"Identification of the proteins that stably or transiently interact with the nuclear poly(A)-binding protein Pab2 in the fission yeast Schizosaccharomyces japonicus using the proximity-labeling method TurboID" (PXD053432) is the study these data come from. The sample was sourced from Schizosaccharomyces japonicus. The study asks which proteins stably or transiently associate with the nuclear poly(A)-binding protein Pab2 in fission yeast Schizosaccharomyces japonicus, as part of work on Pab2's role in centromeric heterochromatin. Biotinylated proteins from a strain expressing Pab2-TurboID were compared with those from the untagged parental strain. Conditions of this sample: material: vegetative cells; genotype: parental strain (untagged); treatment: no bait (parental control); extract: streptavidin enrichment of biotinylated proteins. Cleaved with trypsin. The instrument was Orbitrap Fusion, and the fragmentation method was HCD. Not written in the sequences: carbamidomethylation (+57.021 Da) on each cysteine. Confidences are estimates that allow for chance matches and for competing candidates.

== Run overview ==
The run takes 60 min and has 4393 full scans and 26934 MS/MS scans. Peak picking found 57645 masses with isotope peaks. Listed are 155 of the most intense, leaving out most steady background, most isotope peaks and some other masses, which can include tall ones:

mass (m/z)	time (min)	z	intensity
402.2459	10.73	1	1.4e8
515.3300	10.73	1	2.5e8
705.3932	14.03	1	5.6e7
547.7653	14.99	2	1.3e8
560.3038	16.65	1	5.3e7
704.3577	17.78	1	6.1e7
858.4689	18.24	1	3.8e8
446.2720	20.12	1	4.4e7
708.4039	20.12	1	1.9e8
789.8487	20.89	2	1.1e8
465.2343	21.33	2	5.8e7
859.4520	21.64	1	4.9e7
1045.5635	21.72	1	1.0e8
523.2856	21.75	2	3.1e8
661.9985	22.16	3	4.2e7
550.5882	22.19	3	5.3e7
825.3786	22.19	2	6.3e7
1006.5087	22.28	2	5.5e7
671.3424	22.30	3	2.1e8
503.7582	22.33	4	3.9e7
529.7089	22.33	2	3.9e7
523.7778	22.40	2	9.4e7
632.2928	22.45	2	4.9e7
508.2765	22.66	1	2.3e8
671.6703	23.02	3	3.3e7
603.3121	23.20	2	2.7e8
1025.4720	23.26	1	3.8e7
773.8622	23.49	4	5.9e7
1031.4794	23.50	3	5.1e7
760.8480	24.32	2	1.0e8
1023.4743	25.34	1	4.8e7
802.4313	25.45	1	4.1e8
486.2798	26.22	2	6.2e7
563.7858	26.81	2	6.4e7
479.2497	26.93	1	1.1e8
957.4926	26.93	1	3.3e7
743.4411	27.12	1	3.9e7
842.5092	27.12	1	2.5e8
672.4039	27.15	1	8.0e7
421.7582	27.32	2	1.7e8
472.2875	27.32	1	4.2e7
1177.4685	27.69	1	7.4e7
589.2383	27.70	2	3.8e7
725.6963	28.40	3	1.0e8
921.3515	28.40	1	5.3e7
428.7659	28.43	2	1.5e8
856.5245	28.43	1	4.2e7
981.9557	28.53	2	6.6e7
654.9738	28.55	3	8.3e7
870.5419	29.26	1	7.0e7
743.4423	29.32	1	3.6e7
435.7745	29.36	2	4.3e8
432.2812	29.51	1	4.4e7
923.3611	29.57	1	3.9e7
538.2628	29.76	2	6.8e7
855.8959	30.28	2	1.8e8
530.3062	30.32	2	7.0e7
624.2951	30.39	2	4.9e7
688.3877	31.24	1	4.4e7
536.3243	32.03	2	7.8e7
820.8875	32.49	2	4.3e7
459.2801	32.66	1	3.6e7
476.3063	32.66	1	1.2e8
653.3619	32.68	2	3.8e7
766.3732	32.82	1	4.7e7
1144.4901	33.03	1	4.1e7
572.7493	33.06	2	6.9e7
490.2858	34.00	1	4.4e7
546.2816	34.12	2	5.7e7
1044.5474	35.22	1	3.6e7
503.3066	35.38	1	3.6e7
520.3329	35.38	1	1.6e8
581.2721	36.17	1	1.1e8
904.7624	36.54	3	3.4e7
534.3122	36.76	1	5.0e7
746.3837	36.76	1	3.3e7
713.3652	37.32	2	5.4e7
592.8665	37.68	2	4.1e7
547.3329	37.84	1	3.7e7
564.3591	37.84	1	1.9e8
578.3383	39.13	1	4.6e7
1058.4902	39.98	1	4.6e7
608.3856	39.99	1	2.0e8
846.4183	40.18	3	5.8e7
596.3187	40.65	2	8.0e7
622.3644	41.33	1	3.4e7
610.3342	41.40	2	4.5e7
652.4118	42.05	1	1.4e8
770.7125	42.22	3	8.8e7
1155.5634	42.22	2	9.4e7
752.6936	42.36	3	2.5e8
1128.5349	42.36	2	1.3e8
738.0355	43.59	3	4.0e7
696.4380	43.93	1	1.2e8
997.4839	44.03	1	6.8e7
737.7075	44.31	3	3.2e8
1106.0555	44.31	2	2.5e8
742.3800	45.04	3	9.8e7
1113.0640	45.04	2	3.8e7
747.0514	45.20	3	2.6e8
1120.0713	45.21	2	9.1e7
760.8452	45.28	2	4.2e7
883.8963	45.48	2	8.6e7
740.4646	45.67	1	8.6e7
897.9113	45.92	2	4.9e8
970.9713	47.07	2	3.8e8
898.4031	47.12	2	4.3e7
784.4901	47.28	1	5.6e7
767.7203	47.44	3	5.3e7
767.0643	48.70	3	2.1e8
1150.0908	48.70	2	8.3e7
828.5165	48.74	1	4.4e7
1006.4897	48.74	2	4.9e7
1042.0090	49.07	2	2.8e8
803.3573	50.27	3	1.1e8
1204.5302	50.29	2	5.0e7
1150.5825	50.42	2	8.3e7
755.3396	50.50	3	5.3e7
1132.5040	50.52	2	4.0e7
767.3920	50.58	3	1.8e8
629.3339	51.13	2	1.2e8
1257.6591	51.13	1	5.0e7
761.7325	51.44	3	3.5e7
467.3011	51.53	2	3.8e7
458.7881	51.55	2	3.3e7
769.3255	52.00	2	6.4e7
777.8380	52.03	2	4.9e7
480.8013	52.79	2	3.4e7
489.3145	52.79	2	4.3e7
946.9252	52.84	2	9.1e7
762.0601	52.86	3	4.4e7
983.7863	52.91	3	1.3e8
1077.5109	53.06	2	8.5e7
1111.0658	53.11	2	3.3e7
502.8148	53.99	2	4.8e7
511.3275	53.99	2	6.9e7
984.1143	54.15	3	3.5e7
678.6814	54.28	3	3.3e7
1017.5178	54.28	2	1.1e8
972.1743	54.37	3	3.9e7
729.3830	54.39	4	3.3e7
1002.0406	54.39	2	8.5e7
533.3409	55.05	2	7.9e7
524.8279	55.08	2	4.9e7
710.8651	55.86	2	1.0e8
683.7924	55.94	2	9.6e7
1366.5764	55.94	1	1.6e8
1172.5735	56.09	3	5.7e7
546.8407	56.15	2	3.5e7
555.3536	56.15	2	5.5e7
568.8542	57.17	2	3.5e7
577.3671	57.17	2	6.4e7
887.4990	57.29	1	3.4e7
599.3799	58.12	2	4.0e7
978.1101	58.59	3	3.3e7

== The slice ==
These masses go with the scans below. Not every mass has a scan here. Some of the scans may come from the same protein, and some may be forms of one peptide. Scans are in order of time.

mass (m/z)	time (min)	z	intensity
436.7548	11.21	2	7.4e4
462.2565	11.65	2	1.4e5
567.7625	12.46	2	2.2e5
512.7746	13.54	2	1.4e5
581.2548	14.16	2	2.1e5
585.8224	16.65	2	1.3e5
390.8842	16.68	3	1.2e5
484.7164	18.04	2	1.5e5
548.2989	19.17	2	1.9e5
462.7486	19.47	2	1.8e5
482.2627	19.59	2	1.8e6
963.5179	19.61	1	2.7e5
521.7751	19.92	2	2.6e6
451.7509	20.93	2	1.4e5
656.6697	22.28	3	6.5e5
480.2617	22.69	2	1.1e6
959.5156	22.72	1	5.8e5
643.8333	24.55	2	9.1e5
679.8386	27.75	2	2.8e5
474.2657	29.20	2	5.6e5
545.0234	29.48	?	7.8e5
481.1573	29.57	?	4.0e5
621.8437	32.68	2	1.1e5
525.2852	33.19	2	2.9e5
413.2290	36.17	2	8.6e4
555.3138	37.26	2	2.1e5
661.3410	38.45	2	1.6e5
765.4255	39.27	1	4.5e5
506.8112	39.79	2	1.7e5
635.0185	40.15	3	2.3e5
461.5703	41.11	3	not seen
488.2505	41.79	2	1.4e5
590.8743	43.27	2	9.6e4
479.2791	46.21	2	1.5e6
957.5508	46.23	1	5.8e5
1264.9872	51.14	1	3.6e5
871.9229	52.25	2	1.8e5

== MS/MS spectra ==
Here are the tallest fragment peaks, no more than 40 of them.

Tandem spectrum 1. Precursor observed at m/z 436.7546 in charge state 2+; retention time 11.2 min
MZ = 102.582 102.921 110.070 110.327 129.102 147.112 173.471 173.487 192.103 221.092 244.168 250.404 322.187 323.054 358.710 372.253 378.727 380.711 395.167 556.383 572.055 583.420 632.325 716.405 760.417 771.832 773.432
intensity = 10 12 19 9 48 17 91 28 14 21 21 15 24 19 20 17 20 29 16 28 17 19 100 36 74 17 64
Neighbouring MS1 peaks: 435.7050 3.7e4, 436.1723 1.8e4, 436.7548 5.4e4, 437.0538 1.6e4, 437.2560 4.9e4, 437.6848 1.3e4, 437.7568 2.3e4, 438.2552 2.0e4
Sequences that fit: {"VGCAIKPK": "90%"}
Protein: Ribulose-phosphate 3-epimerase (rpe1, B6JVT4)
Matched peaks: 147.112 y1; 244.168 y2; 556.383 y5; 716.405 y6; 358.710 y6++; 773.432 y7; 129.102 a2

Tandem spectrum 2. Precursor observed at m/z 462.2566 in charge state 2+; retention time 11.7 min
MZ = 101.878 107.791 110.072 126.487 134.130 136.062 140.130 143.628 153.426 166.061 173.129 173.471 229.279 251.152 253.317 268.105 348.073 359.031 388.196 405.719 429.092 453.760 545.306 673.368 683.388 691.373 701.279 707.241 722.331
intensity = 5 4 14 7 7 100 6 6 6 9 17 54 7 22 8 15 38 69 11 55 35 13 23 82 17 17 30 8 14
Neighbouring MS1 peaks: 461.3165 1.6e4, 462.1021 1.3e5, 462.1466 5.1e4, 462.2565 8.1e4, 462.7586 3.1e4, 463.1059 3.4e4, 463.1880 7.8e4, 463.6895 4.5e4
Sequences that fit: {"IHQEQIR": "45%"}
Protein: Glutamate synthase [NADH] (glt1, B6K5S8), if the peptide is right
Matched peaks: 545.306 y4; 673.368 y5; 405.719 y6++; 251.152 b2; 110.072 imm(H)

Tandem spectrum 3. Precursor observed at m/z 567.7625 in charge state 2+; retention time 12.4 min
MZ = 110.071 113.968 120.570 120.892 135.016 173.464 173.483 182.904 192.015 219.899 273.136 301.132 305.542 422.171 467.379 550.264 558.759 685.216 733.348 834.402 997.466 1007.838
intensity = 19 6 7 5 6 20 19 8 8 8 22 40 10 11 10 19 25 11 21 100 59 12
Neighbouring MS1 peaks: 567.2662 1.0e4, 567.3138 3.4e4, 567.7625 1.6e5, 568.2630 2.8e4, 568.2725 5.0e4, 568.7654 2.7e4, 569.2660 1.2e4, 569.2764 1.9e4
Sequences that fit: {"HYTGSEVADR": "90%"}
Protein: Glutamate synthase [NADH] (glt1, B6K5S8)
Matched peaks: 733.348 y7; 834.402 y8; 997.466 y9; 301.132 b2; 273.136 a2; 558.759 precursor-H2O++; 110.071 imm(H)

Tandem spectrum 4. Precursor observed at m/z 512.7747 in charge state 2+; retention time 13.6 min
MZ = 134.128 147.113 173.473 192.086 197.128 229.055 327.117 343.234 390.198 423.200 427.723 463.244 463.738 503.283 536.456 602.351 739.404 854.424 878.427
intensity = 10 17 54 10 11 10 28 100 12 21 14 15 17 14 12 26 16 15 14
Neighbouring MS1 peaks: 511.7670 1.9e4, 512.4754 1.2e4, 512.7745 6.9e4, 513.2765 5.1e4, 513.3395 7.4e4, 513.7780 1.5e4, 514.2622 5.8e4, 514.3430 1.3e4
Sequences that fit: {"VADHVINEK": "99%"}
Protein: Glutamate synthase [NADH] (glt1, B6K5S8)
Matched peaks: 147.113 y1; 390.198 y3; 503.283 y4; 602.351 y5; 739.404 y6; 854.424 y7; 427.723 y7++; 463.244 y8++; 423.200 b4; 878.427 b8

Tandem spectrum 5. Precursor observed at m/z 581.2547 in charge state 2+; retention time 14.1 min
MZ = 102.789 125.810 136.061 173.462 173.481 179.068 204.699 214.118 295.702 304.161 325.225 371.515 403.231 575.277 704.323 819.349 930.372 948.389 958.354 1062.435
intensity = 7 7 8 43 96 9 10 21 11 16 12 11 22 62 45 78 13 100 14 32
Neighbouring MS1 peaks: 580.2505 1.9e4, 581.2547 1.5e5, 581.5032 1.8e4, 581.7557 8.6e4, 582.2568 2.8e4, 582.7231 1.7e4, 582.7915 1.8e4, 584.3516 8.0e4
Sequences that fit: {"VNEDEGDVER": "99%"}
Protein: Sterol 14-demethylase (erg11, B6K2V0)
Matched peaks: 304.161 y2; 403.231 y3; 575.277 y5; 704.323 y6; 819.349 y7; 948.389 y8; 1062.435 y9; 214.118 b2; 930.372 y8-H2O

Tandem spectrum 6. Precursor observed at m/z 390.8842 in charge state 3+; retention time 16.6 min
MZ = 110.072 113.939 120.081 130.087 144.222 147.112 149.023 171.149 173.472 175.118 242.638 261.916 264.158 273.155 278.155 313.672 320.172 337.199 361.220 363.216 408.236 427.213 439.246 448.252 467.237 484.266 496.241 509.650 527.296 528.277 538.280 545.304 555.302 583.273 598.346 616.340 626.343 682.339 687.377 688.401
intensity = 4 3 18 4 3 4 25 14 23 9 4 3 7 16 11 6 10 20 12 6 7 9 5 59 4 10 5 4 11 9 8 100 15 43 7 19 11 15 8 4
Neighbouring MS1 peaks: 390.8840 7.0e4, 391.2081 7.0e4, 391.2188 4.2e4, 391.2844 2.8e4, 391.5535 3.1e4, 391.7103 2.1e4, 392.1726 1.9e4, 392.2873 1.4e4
Sequences that fit: {"KAHFAAPSSVR": "99%"}
Protein: 60S ribosomal protein L26 (rpl26, B6JWZ6)
Matched peaks: 175.118 y1; 361.220 y3; 448.252 y4; 545.304 y5; 273.155 y5++; 616.340 y6; 687.377 y7; 337.199 b3; 484.266 b4; 242.638 b4++; 555.302 b5; 278.155 b5++; 626.343 b6; 313.672 b6++; 527.296 y5-H2O; 528.277 y5-NH3; 320.172 b3-NH3; 467.237 b4-NH3; 538.280 b5-NH3; 598.346 a6; 110.072 imm(H); 120.081 imm(F)

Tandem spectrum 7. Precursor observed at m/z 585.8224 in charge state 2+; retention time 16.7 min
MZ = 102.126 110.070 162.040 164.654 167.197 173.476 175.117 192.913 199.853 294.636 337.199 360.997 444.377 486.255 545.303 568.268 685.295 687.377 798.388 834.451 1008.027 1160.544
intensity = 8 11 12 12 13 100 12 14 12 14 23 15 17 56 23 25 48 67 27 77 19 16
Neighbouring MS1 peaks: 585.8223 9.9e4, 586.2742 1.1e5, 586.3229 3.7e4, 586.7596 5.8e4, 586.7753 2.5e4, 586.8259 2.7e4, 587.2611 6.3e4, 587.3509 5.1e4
Same neutral mass as scan 6, in a different charge state and at about the same time. The peaks in common include that scan's b3, y1, y5 and y7.
Sequences that fit: {"KAHFAAPSSVR": "99%"}
Protein: 60S ribosomal protein L26 (rpl26, B6JWZ6)
Matched peaks: 175.117 y1; 545.303 y5; 687.377 y7; 834.451 y8; 486.255 y9++; 337.199 b3; 110.070 imm(H)

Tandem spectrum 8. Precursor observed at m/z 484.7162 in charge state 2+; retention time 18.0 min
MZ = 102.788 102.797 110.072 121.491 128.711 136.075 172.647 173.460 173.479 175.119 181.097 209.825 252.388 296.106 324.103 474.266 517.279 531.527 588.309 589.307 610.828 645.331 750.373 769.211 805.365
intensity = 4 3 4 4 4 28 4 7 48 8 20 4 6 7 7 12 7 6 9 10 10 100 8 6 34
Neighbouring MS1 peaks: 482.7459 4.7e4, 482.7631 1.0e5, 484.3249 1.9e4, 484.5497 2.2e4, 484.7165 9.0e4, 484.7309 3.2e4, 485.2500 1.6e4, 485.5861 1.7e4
Sequences that fit: {"YCGANLDR": "99%"}
Protein: Glutamate synthase [NADH] (glt1, B6K5S8)
Matched peaks: 175.119 y1; 517.279 y4; 588.309 y5; 645.331 y6; 805.365 y7; 324.103 b2; 296.106 a2; 136.075 imm(Y)

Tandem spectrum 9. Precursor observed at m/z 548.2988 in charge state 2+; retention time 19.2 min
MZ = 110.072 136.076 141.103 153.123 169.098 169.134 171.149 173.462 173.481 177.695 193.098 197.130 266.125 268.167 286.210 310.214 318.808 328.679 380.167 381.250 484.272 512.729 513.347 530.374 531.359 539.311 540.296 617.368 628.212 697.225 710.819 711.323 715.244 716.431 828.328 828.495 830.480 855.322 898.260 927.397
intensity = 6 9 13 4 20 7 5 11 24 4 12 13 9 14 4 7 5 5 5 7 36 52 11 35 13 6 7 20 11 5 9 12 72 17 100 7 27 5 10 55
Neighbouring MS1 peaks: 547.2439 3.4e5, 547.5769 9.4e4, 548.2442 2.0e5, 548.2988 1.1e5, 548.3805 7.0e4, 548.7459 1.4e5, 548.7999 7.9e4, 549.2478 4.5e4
Sequences that fit: {"AGHNVTVLER": "85%"}
Protein: Glutamate synthase [NADH] (glt1, B6K5S8)
Matched peaks: 617.368 y5; 716.431 y6; 830.480 y7; 484.272 y8++; 266.125 b3; 380.167 b4; 110.072 imm(H)

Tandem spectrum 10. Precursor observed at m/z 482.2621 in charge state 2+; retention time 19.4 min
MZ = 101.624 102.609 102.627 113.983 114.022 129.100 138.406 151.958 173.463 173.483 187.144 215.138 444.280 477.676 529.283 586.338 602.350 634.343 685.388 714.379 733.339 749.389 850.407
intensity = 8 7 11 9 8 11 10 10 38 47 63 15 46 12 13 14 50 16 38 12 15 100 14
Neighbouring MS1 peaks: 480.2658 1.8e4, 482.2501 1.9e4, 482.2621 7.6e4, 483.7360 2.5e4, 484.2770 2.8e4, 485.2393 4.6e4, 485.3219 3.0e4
Sequences that fit: {"TLM[Oxidation]SAPLSK": "90%"}
Protein: 60S ribosomal protein L26 (rpl26, B6JWZ6)
Matched peaks: 444.280 y4; 602.350 y6; 749.389 y7; 215.138 b2; 685.388 y7-CH4SO; 187.144 a2

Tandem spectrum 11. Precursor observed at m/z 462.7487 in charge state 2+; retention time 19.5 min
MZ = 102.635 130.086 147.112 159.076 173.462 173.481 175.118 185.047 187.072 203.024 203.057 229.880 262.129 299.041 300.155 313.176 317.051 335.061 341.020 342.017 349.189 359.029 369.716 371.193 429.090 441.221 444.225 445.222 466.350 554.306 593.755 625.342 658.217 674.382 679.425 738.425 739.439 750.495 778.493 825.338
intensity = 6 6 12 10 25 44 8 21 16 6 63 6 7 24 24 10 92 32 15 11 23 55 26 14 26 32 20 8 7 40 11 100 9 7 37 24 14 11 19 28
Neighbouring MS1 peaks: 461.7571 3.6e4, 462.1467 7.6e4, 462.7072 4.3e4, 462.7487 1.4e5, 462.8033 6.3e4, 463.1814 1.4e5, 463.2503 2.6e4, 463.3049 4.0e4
Sequences that fit: {"DALALHER": "98%"}
Protein: Glutamate synthase [NADH] (glt1, B6K5S8)
Matched peaks: 175.118 y1; 441.221 y3; 554.306 y4; 625.342 y5; 313.176 y5++; 738.425 y6; 369.716 y6++; 187.072 b2; 300.155 b3; 371.193 b4; 159.076 a2

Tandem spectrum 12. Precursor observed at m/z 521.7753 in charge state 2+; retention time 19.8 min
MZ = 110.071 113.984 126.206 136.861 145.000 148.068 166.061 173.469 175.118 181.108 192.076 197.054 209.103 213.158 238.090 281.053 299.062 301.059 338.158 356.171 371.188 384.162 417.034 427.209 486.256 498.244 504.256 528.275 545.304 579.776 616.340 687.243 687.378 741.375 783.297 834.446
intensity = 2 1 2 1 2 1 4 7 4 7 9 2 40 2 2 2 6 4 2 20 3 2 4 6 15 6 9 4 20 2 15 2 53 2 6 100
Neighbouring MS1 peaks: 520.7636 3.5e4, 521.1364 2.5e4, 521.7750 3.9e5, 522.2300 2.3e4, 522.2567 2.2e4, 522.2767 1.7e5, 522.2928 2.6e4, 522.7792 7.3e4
Relative to scan 7, this peptide measures about 128.09 Da lighter. The peaks in common include that scan's y1, y5, y7, y8 and y9++. Shifted by that mass: that scan's b3 to 209.103 (b2 here).
Sequences that fit: {"AHFAAPSSVR": "99%"}
Protein: 60S ribosomal protein L26 (rpl26, B6JWZ6)
Matched peaks: 175.118 y1; 545.304 y5; 616.340 y6; 687.378 y7; 834.446 y8; 486.256 y9++; 209.103 b2; 356.171 b3; 427.209 b4; 498.244 b5; 528.275 y5-NH3; 338.158 b3-H2O; 181.108 a2; 110.071 imm(H)

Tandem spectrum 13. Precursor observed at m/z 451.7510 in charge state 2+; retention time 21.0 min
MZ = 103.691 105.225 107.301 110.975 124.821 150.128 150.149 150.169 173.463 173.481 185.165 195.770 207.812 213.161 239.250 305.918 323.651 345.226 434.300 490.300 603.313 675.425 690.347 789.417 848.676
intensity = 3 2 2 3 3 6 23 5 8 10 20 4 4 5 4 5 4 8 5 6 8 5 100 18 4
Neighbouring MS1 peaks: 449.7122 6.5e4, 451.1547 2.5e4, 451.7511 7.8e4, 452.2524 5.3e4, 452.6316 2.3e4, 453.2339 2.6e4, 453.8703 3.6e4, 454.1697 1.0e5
Sequences that fit: {"IVSEEGLR": "98%"}
Protein: 2-oxoadipate and 2-oxoglutarate transporter (odc1, B6JVV5)
Matched peaks: 345.226 y3; 603.313 y5; 690.347 y6; 789.417 y7; 213.161 b2; 185.165 a2

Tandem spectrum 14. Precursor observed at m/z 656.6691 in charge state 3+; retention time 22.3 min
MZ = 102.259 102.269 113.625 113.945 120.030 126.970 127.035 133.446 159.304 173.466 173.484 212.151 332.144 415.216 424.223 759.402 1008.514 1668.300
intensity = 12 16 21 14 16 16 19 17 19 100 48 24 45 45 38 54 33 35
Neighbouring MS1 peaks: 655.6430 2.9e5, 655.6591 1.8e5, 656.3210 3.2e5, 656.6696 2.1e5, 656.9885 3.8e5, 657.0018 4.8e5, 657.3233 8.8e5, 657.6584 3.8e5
Sequences that fit: not identified

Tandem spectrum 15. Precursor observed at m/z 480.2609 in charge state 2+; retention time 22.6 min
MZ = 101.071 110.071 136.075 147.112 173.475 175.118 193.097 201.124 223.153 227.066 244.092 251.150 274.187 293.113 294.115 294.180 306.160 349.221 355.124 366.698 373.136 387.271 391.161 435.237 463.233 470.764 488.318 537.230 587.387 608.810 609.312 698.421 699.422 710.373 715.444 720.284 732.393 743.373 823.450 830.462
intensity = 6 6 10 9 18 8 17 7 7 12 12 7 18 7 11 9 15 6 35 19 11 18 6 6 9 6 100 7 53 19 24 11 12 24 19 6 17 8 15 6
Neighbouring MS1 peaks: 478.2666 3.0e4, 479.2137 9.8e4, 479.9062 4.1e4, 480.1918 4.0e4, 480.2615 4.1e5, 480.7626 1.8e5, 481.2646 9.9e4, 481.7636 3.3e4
Sequences that fit: {"EDQVTIVR": "99%"}
Protein: 60S ribosomal protein L26 (rpl26, B6JWZ6)
Matched peaks: 175.118 y1; 274.187 y2; 387.271 y3; 488.318 y4; 587.387 y5; 715.444 y6; 373.136 b3; 698.421 y6-NH3; 349.221 y6-H2O++; 227.066 b2-H2O; 355.124 b3-H2O; 201.124 internal VT; 244.092 internal DQ; 101.071 imm(Q)

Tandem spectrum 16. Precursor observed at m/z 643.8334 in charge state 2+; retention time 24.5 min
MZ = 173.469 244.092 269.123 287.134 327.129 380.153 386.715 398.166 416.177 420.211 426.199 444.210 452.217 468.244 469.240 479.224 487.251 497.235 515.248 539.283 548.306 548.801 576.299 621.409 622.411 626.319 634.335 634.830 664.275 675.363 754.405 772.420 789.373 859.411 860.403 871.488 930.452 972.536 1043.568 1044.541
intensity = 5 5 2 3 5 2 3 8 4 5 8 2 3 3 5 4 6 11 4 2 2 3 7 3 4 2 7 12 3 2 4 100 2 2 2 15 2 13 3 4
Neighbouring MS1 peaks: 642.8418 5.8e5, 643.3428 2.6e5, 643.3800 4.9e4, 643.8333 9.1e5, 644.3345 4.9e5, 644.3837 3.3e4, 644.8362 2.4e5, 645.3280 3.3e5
Sequences that fit: {"AN[Deamidated]GATVPVGVDASK": "98%"}
Protein: 60S ribosomal protein L26 (rpl26, B6JWZ6)
Matched peaks: 420.211 y4; 576.299 y6; 675.363 y7; 772.420 y8; 386.715 y8++; 871.488 y9; 972.536 y10; 1043.568 y11; 244.092 b3; 416.177 b5; 515.248 b6; 754.405 y8-H2O; 398.166 b5-H2O; 497.235 b6-H2O; 487.251 a6; 634.830 precursor-H2O++; 468.244 internal PVGVD; 539.283 internal PVGVDA

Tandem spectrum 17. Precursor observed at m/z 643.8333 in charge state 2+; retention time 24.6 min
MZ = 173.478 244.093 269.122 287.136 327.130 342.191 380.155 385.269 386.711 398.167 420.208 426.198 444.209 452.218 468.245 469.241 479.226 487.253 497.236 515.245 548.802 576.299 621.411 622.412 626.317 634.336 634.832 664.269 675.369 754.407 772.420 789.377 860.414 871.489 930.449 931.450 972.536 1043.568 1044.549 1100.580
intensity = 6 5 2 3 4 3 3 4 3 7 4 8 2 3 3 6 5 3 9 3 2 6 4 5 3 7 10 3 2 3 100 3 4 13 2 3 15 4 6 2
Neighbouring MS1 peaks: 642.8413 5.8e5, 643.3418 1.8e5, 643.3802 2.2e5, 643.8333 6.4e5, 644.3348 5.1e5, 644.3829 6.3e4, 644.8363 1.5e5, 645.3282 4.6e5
Same precursor as scan 16 and at about the same time. Recurring here: that scan's y4, y6, y7, y8, y8++, y9, y10 and y11.
Sequences that fit: {"AN[Deamidated]GATVPVGVDASK": "98%"}
Protein: 60S ribosomal protein L26 (rpl26, B6JWZ6)
Matched peaks: 420.208 y4; 576.299 y6; 675.369 y7; 772.420 y8; 386.711 y8++; 871.489 y9; 972.536 y10; 1043.568 y11; 244.093 b3; 515.245 b6; 754.407 y8-H2O; 398.167 b5-H2O; 497.236 b6-H2O; 487.253 a6; 634.832 precursor-H2O++; 468.245 internal PVGVD

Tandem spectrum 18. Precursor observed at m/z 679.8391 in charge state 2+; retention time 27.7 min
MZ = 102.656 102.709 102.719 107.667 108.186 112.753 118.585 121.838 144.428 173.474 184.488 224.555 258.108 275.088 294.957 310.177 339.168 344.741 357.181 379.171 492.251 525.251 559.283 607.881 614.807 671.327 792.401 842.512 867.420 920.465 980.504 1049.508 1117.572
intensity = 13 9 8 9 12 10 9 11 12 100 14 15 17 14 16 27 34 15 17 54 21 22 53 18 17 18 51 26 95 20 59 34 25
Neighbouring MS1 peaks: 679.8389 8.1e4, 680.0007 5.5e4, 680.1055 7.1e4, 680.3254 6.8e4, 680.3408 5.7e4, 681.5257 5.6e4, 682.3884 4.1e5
Sequences that fit: {"[Acetyl]-AQHLSNVQEYK": "99%"}
Protein: 4-nitrophenylphosphatase (pho2, B6K3C4)
Matched peaks: 310.177 y2; 867.420 y7; 980.504 y8; 1117.572 y9; 559.283 y9++; 379.171 b3; 492.251 b4; 792.401 b7; 920.465 b8; 1049.508 b9; 525.251 b9++; 614.807 y10-NH3++; 671.327 precursor-NH3++; 258.108 internal QE

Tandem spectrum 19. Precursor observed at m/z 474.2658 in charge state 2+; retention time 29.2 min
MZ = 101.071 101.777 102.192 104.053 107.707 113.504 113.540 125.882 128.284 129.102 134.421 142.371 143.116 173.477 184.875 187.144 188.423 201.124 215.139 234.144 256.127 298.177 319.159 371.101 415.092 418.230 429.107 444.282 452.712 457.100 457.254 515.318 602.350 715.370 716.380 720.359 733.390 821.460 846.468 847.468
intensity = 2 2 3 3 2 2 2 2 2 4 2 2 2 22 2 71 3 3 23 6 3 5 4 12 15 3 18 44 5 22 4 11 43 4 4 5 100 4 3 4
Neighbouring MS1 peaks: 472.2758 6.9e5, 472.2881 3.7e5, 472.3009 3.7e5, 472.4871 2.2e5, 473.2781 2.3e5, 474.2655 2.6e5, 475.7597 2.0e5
Against scan 10, the neutral mass is about 15.99 Da lighter. Recurring here: that scan's b2, y4 and y6. Moved by the same mass: that scan's y7 to 733.390.
Sequences that fit: {"TLMSAPLSK": "99%"}
Protein: 60S ribosomal protein L26 (rpl26, B6JWZ6)
Matched peaks: 234.144 y2; 444.282 y4; 515.318 y5; 602.350 y6; 733.390 y7; 846.468 y8; 215.139 b2; 129.102 y1-H2O; 187.144 a2; 201.124 internal LS; 256.127 internal SAP; 298.177 internal PLS; 104.053 imm(M)

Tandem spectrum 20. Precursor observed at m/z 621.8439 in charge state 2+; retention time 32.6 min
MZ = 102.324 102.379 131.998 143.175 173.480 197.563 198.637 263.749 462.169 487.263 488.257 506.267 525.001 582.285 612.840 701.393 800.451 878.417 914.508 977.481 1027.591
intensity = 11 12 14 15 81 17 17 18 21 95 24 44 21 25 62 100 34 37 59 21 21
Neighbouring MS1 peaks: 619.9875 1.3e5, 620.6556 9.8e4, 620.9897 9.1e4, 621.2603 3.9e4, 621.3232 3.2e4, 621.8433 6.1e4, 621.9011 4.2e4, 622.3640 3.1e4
Sequences that fit: {"QSLNVTIPASGR": "90%"}
Protein: Glutamate synthase [NADH] (glt1, B6K5S8)
Matched peaks: 487.263 y5; 701.393 y7; 914.508 y9; 1027.591 y10; 612.840 precursor-H2O++

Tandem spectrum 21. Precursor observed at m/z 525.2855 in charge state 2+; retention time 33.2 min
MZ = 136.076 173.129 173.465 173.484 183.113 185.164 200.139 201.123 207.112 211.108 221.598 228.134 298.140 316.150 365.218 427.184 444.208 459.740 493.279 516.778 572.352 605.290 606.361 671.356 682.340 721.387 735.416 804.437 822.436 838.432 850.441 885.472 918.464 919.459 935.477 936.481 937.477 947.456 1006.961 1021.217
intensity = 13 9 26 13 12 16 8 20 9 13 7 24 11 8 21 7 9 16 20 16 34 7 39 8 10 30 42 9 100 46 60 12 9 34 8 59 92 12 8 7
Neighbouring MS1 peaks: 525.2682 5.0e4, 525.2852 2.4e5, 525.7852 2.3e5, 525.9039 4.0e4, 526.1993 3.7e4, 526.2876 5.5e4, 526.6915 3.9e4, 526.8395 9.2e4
Sequences that fit: {"LNTDIQFAK": "99%"}
Protein: 4-nitrophenylphosphatase (pho2, B6K3C4)
Matched peaks: 365.218 y3; 493.279 y4; 606.361 y5; 721.387 y6; 822.436 y7; 936.481 y8; 228.134 b2; 444.208 b4; 201.123 y2-NH3; 918.464 y8-H2O; 919.459 y8-NH3; 459.740 y8-H2O++; 211.108 b2-NH3; 427.184 b4-NH3; 200.139 a2; 516.778 precursor-NH3++

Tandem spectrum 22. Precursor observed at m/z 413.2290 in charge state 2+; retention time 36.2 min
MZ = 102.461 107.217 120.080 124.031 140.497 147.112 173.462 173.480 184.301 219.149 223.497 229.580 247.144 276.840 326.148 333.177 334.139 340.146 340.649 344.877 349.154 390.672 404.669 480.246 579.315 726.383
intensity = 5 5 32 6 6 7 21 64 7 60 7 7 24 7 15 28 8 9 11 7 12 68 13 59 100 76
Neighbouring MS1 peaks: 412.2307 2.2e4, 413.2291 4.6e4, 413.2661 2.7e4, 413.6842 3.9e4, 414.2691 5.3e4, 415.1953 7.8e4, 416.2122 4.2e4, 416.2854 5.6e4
Sequences that fit: {"VFVFGEK": "99%"}
Protein: 4-nitrophenylphosphatase (pho2, B6K3C4)
Matched peaks: 147.112 y1; 333.177 y3; 480.246 y4; 579.315 y5; 726.383 y6; 247.144 b2; 219.149 a2; 334.139 internal FGE; 120.080 imm(F)

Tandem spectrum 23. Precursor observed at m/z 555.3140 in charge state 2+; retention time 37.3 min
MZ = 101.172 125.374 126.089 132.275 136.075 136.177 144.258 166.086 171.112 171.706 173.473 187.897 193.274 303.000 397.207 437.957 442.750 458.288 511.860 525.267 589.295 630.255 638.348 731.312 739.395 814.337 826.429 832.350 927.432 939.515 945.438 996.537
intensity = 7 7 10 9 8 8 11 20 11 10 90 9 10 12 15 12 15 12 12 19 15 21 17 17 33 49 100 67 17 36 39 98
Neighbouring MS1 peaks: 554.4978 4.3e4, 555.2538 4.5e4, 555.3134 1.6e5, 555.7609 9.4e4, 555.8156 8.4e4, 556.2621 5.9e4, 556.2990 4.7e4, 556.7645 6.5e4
Sequences that fit: {"IGISTLQSYK": "99%"}
Protein: Glutamate synthase [NADH] (glt1, B6K5S8)
Matched peaks: 397.207 y3; 525.267 y4; 638.348 y5; 739.395 y6; 826.429 y7; 939.515 y8; 996.537 y9; 171.112 b2; 136.075 imm(Y)

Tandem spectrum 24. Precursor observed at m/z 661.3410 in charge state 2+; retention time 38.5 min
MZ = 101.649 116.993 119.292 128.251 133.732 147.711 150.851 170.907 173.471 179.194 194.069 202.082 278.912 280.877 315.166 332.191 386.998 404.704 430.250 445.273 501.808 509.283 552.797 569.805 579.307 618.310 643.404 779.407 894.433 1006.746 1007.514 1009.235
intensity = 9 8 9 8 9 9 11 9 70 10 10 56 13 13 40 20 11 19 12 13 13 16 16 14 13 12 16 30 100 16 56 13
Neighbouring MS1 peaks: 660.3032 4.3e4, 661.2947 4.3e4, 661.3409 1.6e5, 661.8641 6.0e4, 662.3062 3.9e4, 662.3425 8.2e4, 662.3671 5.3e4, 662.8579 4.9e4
Sequences that fit: {"SNLLDGNYINAK": "99%"}
Protein: Glutamate synthase [NADH] (glt1, B6K5S8)
Matched peaks: 332.191 y3; 445.273 y4; 779.407 y7; 894.433 y8; 1007.514 y9; 202.082 b2; 315.166 b3

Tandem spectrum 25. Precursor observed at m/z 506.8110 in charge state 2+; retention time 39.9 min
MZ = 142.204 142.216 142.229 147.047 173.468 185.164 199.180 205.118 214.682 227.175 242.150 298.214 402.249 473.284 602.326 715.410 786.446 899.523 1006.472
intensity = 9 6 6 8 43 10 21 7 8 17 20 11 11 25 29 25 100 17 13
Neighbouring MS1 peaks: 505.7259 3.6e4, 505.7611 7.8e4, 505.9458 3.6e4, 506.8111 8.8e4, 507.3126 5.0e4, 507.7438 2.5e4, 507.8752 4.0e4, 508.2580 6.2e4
Sequences that fit: {"LLALEAAGVR": "99%"}
Protein: Succinate--CoA ligase [ADP-forming] subunit alpha, mitochondrial (sca1, B6JY65)
Matched peaks: 402.249 y4; 473.284 y5; 602.326 y6; 715.410 y7; 786.446 y8; 899.523 y9; 227.175 b2; 298.214 b3; 199.180 a2

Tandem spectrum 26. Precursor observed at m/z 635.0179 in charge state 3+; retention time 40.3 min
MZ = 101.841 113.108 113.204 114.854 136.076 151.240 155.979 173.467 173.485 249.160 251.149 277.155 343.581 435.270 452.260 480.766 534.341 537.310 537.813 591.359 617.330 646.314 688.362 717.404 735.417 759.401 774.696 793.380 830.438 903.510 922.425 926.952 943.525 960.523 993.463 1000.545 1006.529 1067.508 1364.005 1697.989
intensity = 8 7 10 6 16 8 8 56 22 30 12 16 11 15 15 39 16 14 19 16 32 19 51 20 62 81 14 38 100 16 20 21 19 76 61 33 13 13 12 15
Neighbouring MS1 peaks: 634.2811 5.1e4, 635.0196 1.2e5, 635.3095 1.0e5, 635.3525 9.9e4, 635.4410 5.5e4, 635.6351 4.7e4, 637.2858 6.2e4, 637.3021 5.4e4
Sequences that fit: {"HIAIVGSGPAGLAAADQLNK": "99%"}
Protein: Glutamate synthase [NADH] (glt1, B6K5S8)
Matched peaks: 617.330 y5; 688.362 y6; 759.401 y7; 830.438 y8; 943.525 y9; 1000.545 y10; 251.149 b2; 435.270 b4; 534.341 b5; 591.359 b6; 735.417 b8; 903.510 b10; 452.260 b10++; 960.523 b11; 480.766 b11++; 537.310 b12++; 717.404 b8-H2O

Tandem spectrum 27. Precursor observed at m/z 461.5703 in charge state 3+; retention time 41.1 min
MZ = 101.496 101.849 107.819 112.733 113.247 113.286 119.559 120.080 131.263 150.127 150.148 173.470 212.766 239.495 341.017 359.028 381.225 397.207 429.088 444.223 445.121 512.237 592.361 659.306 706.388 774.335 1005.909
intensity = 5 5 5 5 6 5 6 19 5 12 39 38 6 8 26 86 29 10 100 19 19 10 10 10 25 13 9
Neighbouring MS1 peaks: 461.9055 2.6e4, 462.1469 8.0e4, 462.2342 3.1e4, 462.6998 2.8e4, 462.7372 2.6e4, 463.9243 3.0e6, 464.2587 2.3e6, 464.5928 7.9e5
Sequences that fit: {"ELRPLDFDSYK": "90%"}
Protein: Sterol 14-demethylase (erg11, B6K2V0)
Matched peaks: 397.207 y3; 512.237 y4; 659.306 y5; 774.335 y6; 381.225 b3-H2O; 706.388 b6-H2O; 120.080 imm(F)

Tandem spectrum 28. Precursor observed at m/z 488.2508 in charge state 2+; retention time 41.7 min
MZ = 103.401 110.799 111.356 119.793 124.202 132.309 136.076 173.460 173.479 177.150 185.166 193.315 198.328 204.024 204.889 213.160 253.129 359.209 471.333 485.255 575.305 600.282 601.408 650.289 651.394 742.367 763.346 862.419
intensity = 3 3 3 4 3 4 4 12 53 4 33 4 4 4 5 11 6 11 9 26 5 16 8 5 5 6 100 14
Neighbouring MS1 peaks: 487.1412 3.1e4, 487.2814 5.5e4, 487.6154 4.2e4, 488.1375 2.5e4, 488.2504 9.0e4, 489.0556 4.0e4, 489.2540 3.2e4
Sequences that fit: {"LVYDYFR": "98%"}
Protein: Glutamate synthase [NADH] (glt1, B6K5S8)
Matched peaks: 485.255 y3; 600.282 y4; 763.346 y5; 862.419 y6; 213.160 b2; 185.166 a2; 136.076 imm(Y)

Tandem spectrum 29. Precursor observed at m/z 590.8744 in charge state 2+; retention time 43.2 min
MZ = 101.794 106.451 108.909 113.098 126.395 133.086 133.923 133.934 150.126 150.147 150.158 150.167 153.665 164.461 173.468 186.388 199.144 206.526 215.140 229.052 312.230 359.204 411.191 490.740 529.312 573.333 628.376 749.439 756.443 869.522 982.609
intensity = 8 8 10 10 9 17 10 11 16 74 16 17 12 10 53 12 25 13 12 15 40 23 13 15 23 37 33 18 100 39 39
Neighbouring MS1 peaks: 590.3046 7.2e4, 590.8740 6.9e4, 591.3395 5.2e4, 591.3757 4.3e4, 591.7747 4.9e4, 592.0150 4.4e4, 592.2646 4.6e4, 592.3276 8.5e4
Sequences that fit: {"VVLIQVAVPSR": "99%"}
Protein: Trehalose-6-phosphate synthase (tps1, B6JY72)
Matched peaks: 359.204 y3; 529.312 y5; 628.376 y6; 756.443 y7; 869.522 y8; 982.609 y9; 199.144 b2; 312.230 b3

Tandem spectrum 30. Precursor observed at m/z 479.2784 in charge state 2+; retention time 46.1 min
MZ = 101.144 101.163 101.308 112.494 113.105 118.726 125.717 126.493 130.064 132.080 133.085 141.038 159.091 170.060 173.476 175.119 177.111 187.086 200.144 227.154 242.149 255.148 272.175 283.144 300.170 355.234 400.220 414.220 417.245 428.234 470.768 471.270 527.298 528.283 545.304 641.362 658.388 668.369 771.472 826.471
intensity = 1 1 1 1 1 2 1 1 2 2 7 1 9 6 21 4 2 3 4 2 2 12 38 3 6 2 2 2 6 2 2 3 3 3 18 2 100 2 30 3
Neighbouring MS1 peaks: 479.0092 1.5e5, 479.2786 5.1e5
Sequences that fit: {"WILQIER": "99%"}
Protein: 60S ribosomal protein L26 (rpl26, B6JWZ6)
Matched peaks: 175.119 y1; 417.245 y3; 545.304 y4; 658.388 y5; 771.472 y6; 300.170 b2; 400.220 y3-NH3; 527.298 y4-H2O; 641.362 y5-NH3; 272.175 a2; 470.768 precursor-NH3++; 242.149 internal LQ; 355.234 internal ILQ; 159.091 imm(W); 471.270 precursor-NH3++ iso1

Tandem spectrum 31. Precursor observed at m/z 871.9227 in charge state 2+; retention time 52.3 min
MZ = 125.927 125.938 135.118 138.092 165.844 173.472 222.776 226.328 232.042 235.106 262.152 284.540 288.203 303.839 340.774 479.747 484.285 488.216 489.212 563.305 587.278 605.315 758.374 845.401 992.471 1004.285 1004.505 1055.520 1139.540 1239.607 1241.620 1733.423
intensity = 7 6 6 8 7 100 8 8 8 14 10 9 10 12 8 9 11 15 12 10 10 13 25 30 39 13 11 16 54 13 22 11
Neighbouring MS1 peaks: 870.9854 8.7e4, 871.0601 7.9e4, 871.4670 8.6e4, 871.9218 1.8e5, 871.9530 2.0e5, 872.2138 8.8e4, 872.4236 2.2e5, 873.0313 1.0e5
Sequences that fit: {"YAVGNVFFSPEEDIR": "90%"}
Protein: Glutamate synthase [NADH] (glt1, B6K5S8)
Matched peaks: 288.203 y2; 758.374 y6; 845.401 y7; 992.471 y8; 1139.540 y9; 235.106 b2; 488.216 b5-NH3; 587.278 b6-NH3

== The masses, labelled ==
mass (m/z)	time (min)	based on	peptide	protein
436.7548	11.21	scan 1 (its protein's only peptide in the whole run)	VGCAIKPK	rpe1 (rests on one peptide)
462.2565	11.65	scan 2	IHQEQIR (only a guess)	glt1, if the peptide is right
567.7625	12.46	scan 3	HYTGSEVADR	glt1
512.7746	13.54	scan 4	VADHVINEK	glt1
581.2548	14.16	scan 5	VNEDEGDVER	erg11
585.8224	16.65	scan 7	KAHFAAPSSVR	rpl26
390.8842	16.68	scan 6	KAHFAAPSSVR	rpl26
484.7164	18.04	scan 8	YCGANLDR	glt1
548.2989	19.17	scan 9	AGHNVTVLER	glt1
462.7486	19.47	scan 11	DALALHER	glt1
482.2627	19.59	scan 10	TLM[Oxidation]SAPLSK	rpl26
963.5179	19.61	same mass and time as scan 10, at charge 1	TLM[Oxidation]SAPLSK	rpl26
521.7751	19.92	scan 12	AHFAAPSSVR	rpl26
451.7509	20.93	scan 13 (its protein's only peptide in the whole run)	IVSEEGLR	odc1 (rests on one peptide)
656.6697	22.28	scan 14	unknown	-
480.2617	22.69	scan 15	EDQVTIVR	rpl26
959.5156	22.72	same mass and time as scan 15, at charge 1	EDQVTIVR	rpl26
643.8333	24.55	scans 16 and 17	AN[Deamidated]GATVPVGVDASK	rpl26
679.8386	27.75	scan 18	[Acetyl]-AQHLSNVQEYK	pho2
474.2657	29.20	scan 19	TLMSAPLSK	rpl26
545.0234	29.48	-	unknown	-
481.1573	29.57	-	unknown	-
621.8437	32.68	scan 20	QSLNVTIPASGR	glt1
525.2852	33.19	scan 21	LNTDIQFAK	pho2
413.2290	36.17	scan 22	VFVFGEK	pho2
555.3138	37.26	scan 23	IGISTLQSYK	glt1
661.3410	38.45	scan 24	SNLLDGNYINAK	glt1
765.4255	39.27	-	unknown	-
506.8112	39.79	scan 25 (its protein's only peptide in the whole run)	LLALEAAGVR	sca1 (rests on one peptide)
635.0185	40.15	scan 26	HIAIVGSGPAGLAAADQLNK	glt1
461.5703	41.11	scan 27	ELRPLDFDSYK	erg11
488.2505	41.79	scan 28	LVYDYFR	glt1
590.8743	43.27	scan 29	VVLIQVAVPSR	tps1
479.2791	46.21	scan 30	WILQIER	rpl26
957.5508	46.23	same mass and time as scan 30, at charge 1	WILQIER	rpl26
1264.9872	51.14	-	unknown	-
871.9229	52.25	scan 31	YAVGNVFFSPEEDIR	glt1

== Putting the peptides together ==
- Scans 3, 4, 8, 9, 11, 20, 23, 24, 26, 28 and 31: 11 peptides of Glutamate synthase [NADH] (glt1, B6K5S8). These scans cover residues 124-150, 409-416, 569-575, 788-797, 834-841, 1252-1260, 1518-1527, 1752-1781 and 1880-1891 of its 2107 residues. Scan 2 may belong here too.
- Scans 5 and 27: 2 peptides of Sterol 14-demethylase (erg11, B6K2V0). These scans cover residues 325-335 and 409-418 of its 497 residues.
- Scans 6, 7, 10, 12, 15, 16, 17, 19 and 30: 6 peptides of 60S ribosomal protein L26 (rpl26, B6JWZ6). These scans cover residues 16-26, 28-36, 52-59, 77-83 and 89-102 of its 126 residues.
- Scans 18, 21 and 22: 3 peptides of 4-nitrophenylphosphatase (pho2, B6K3C4). These scans cover residues 2-12, 106-112 and 247-255 of its 300 residues.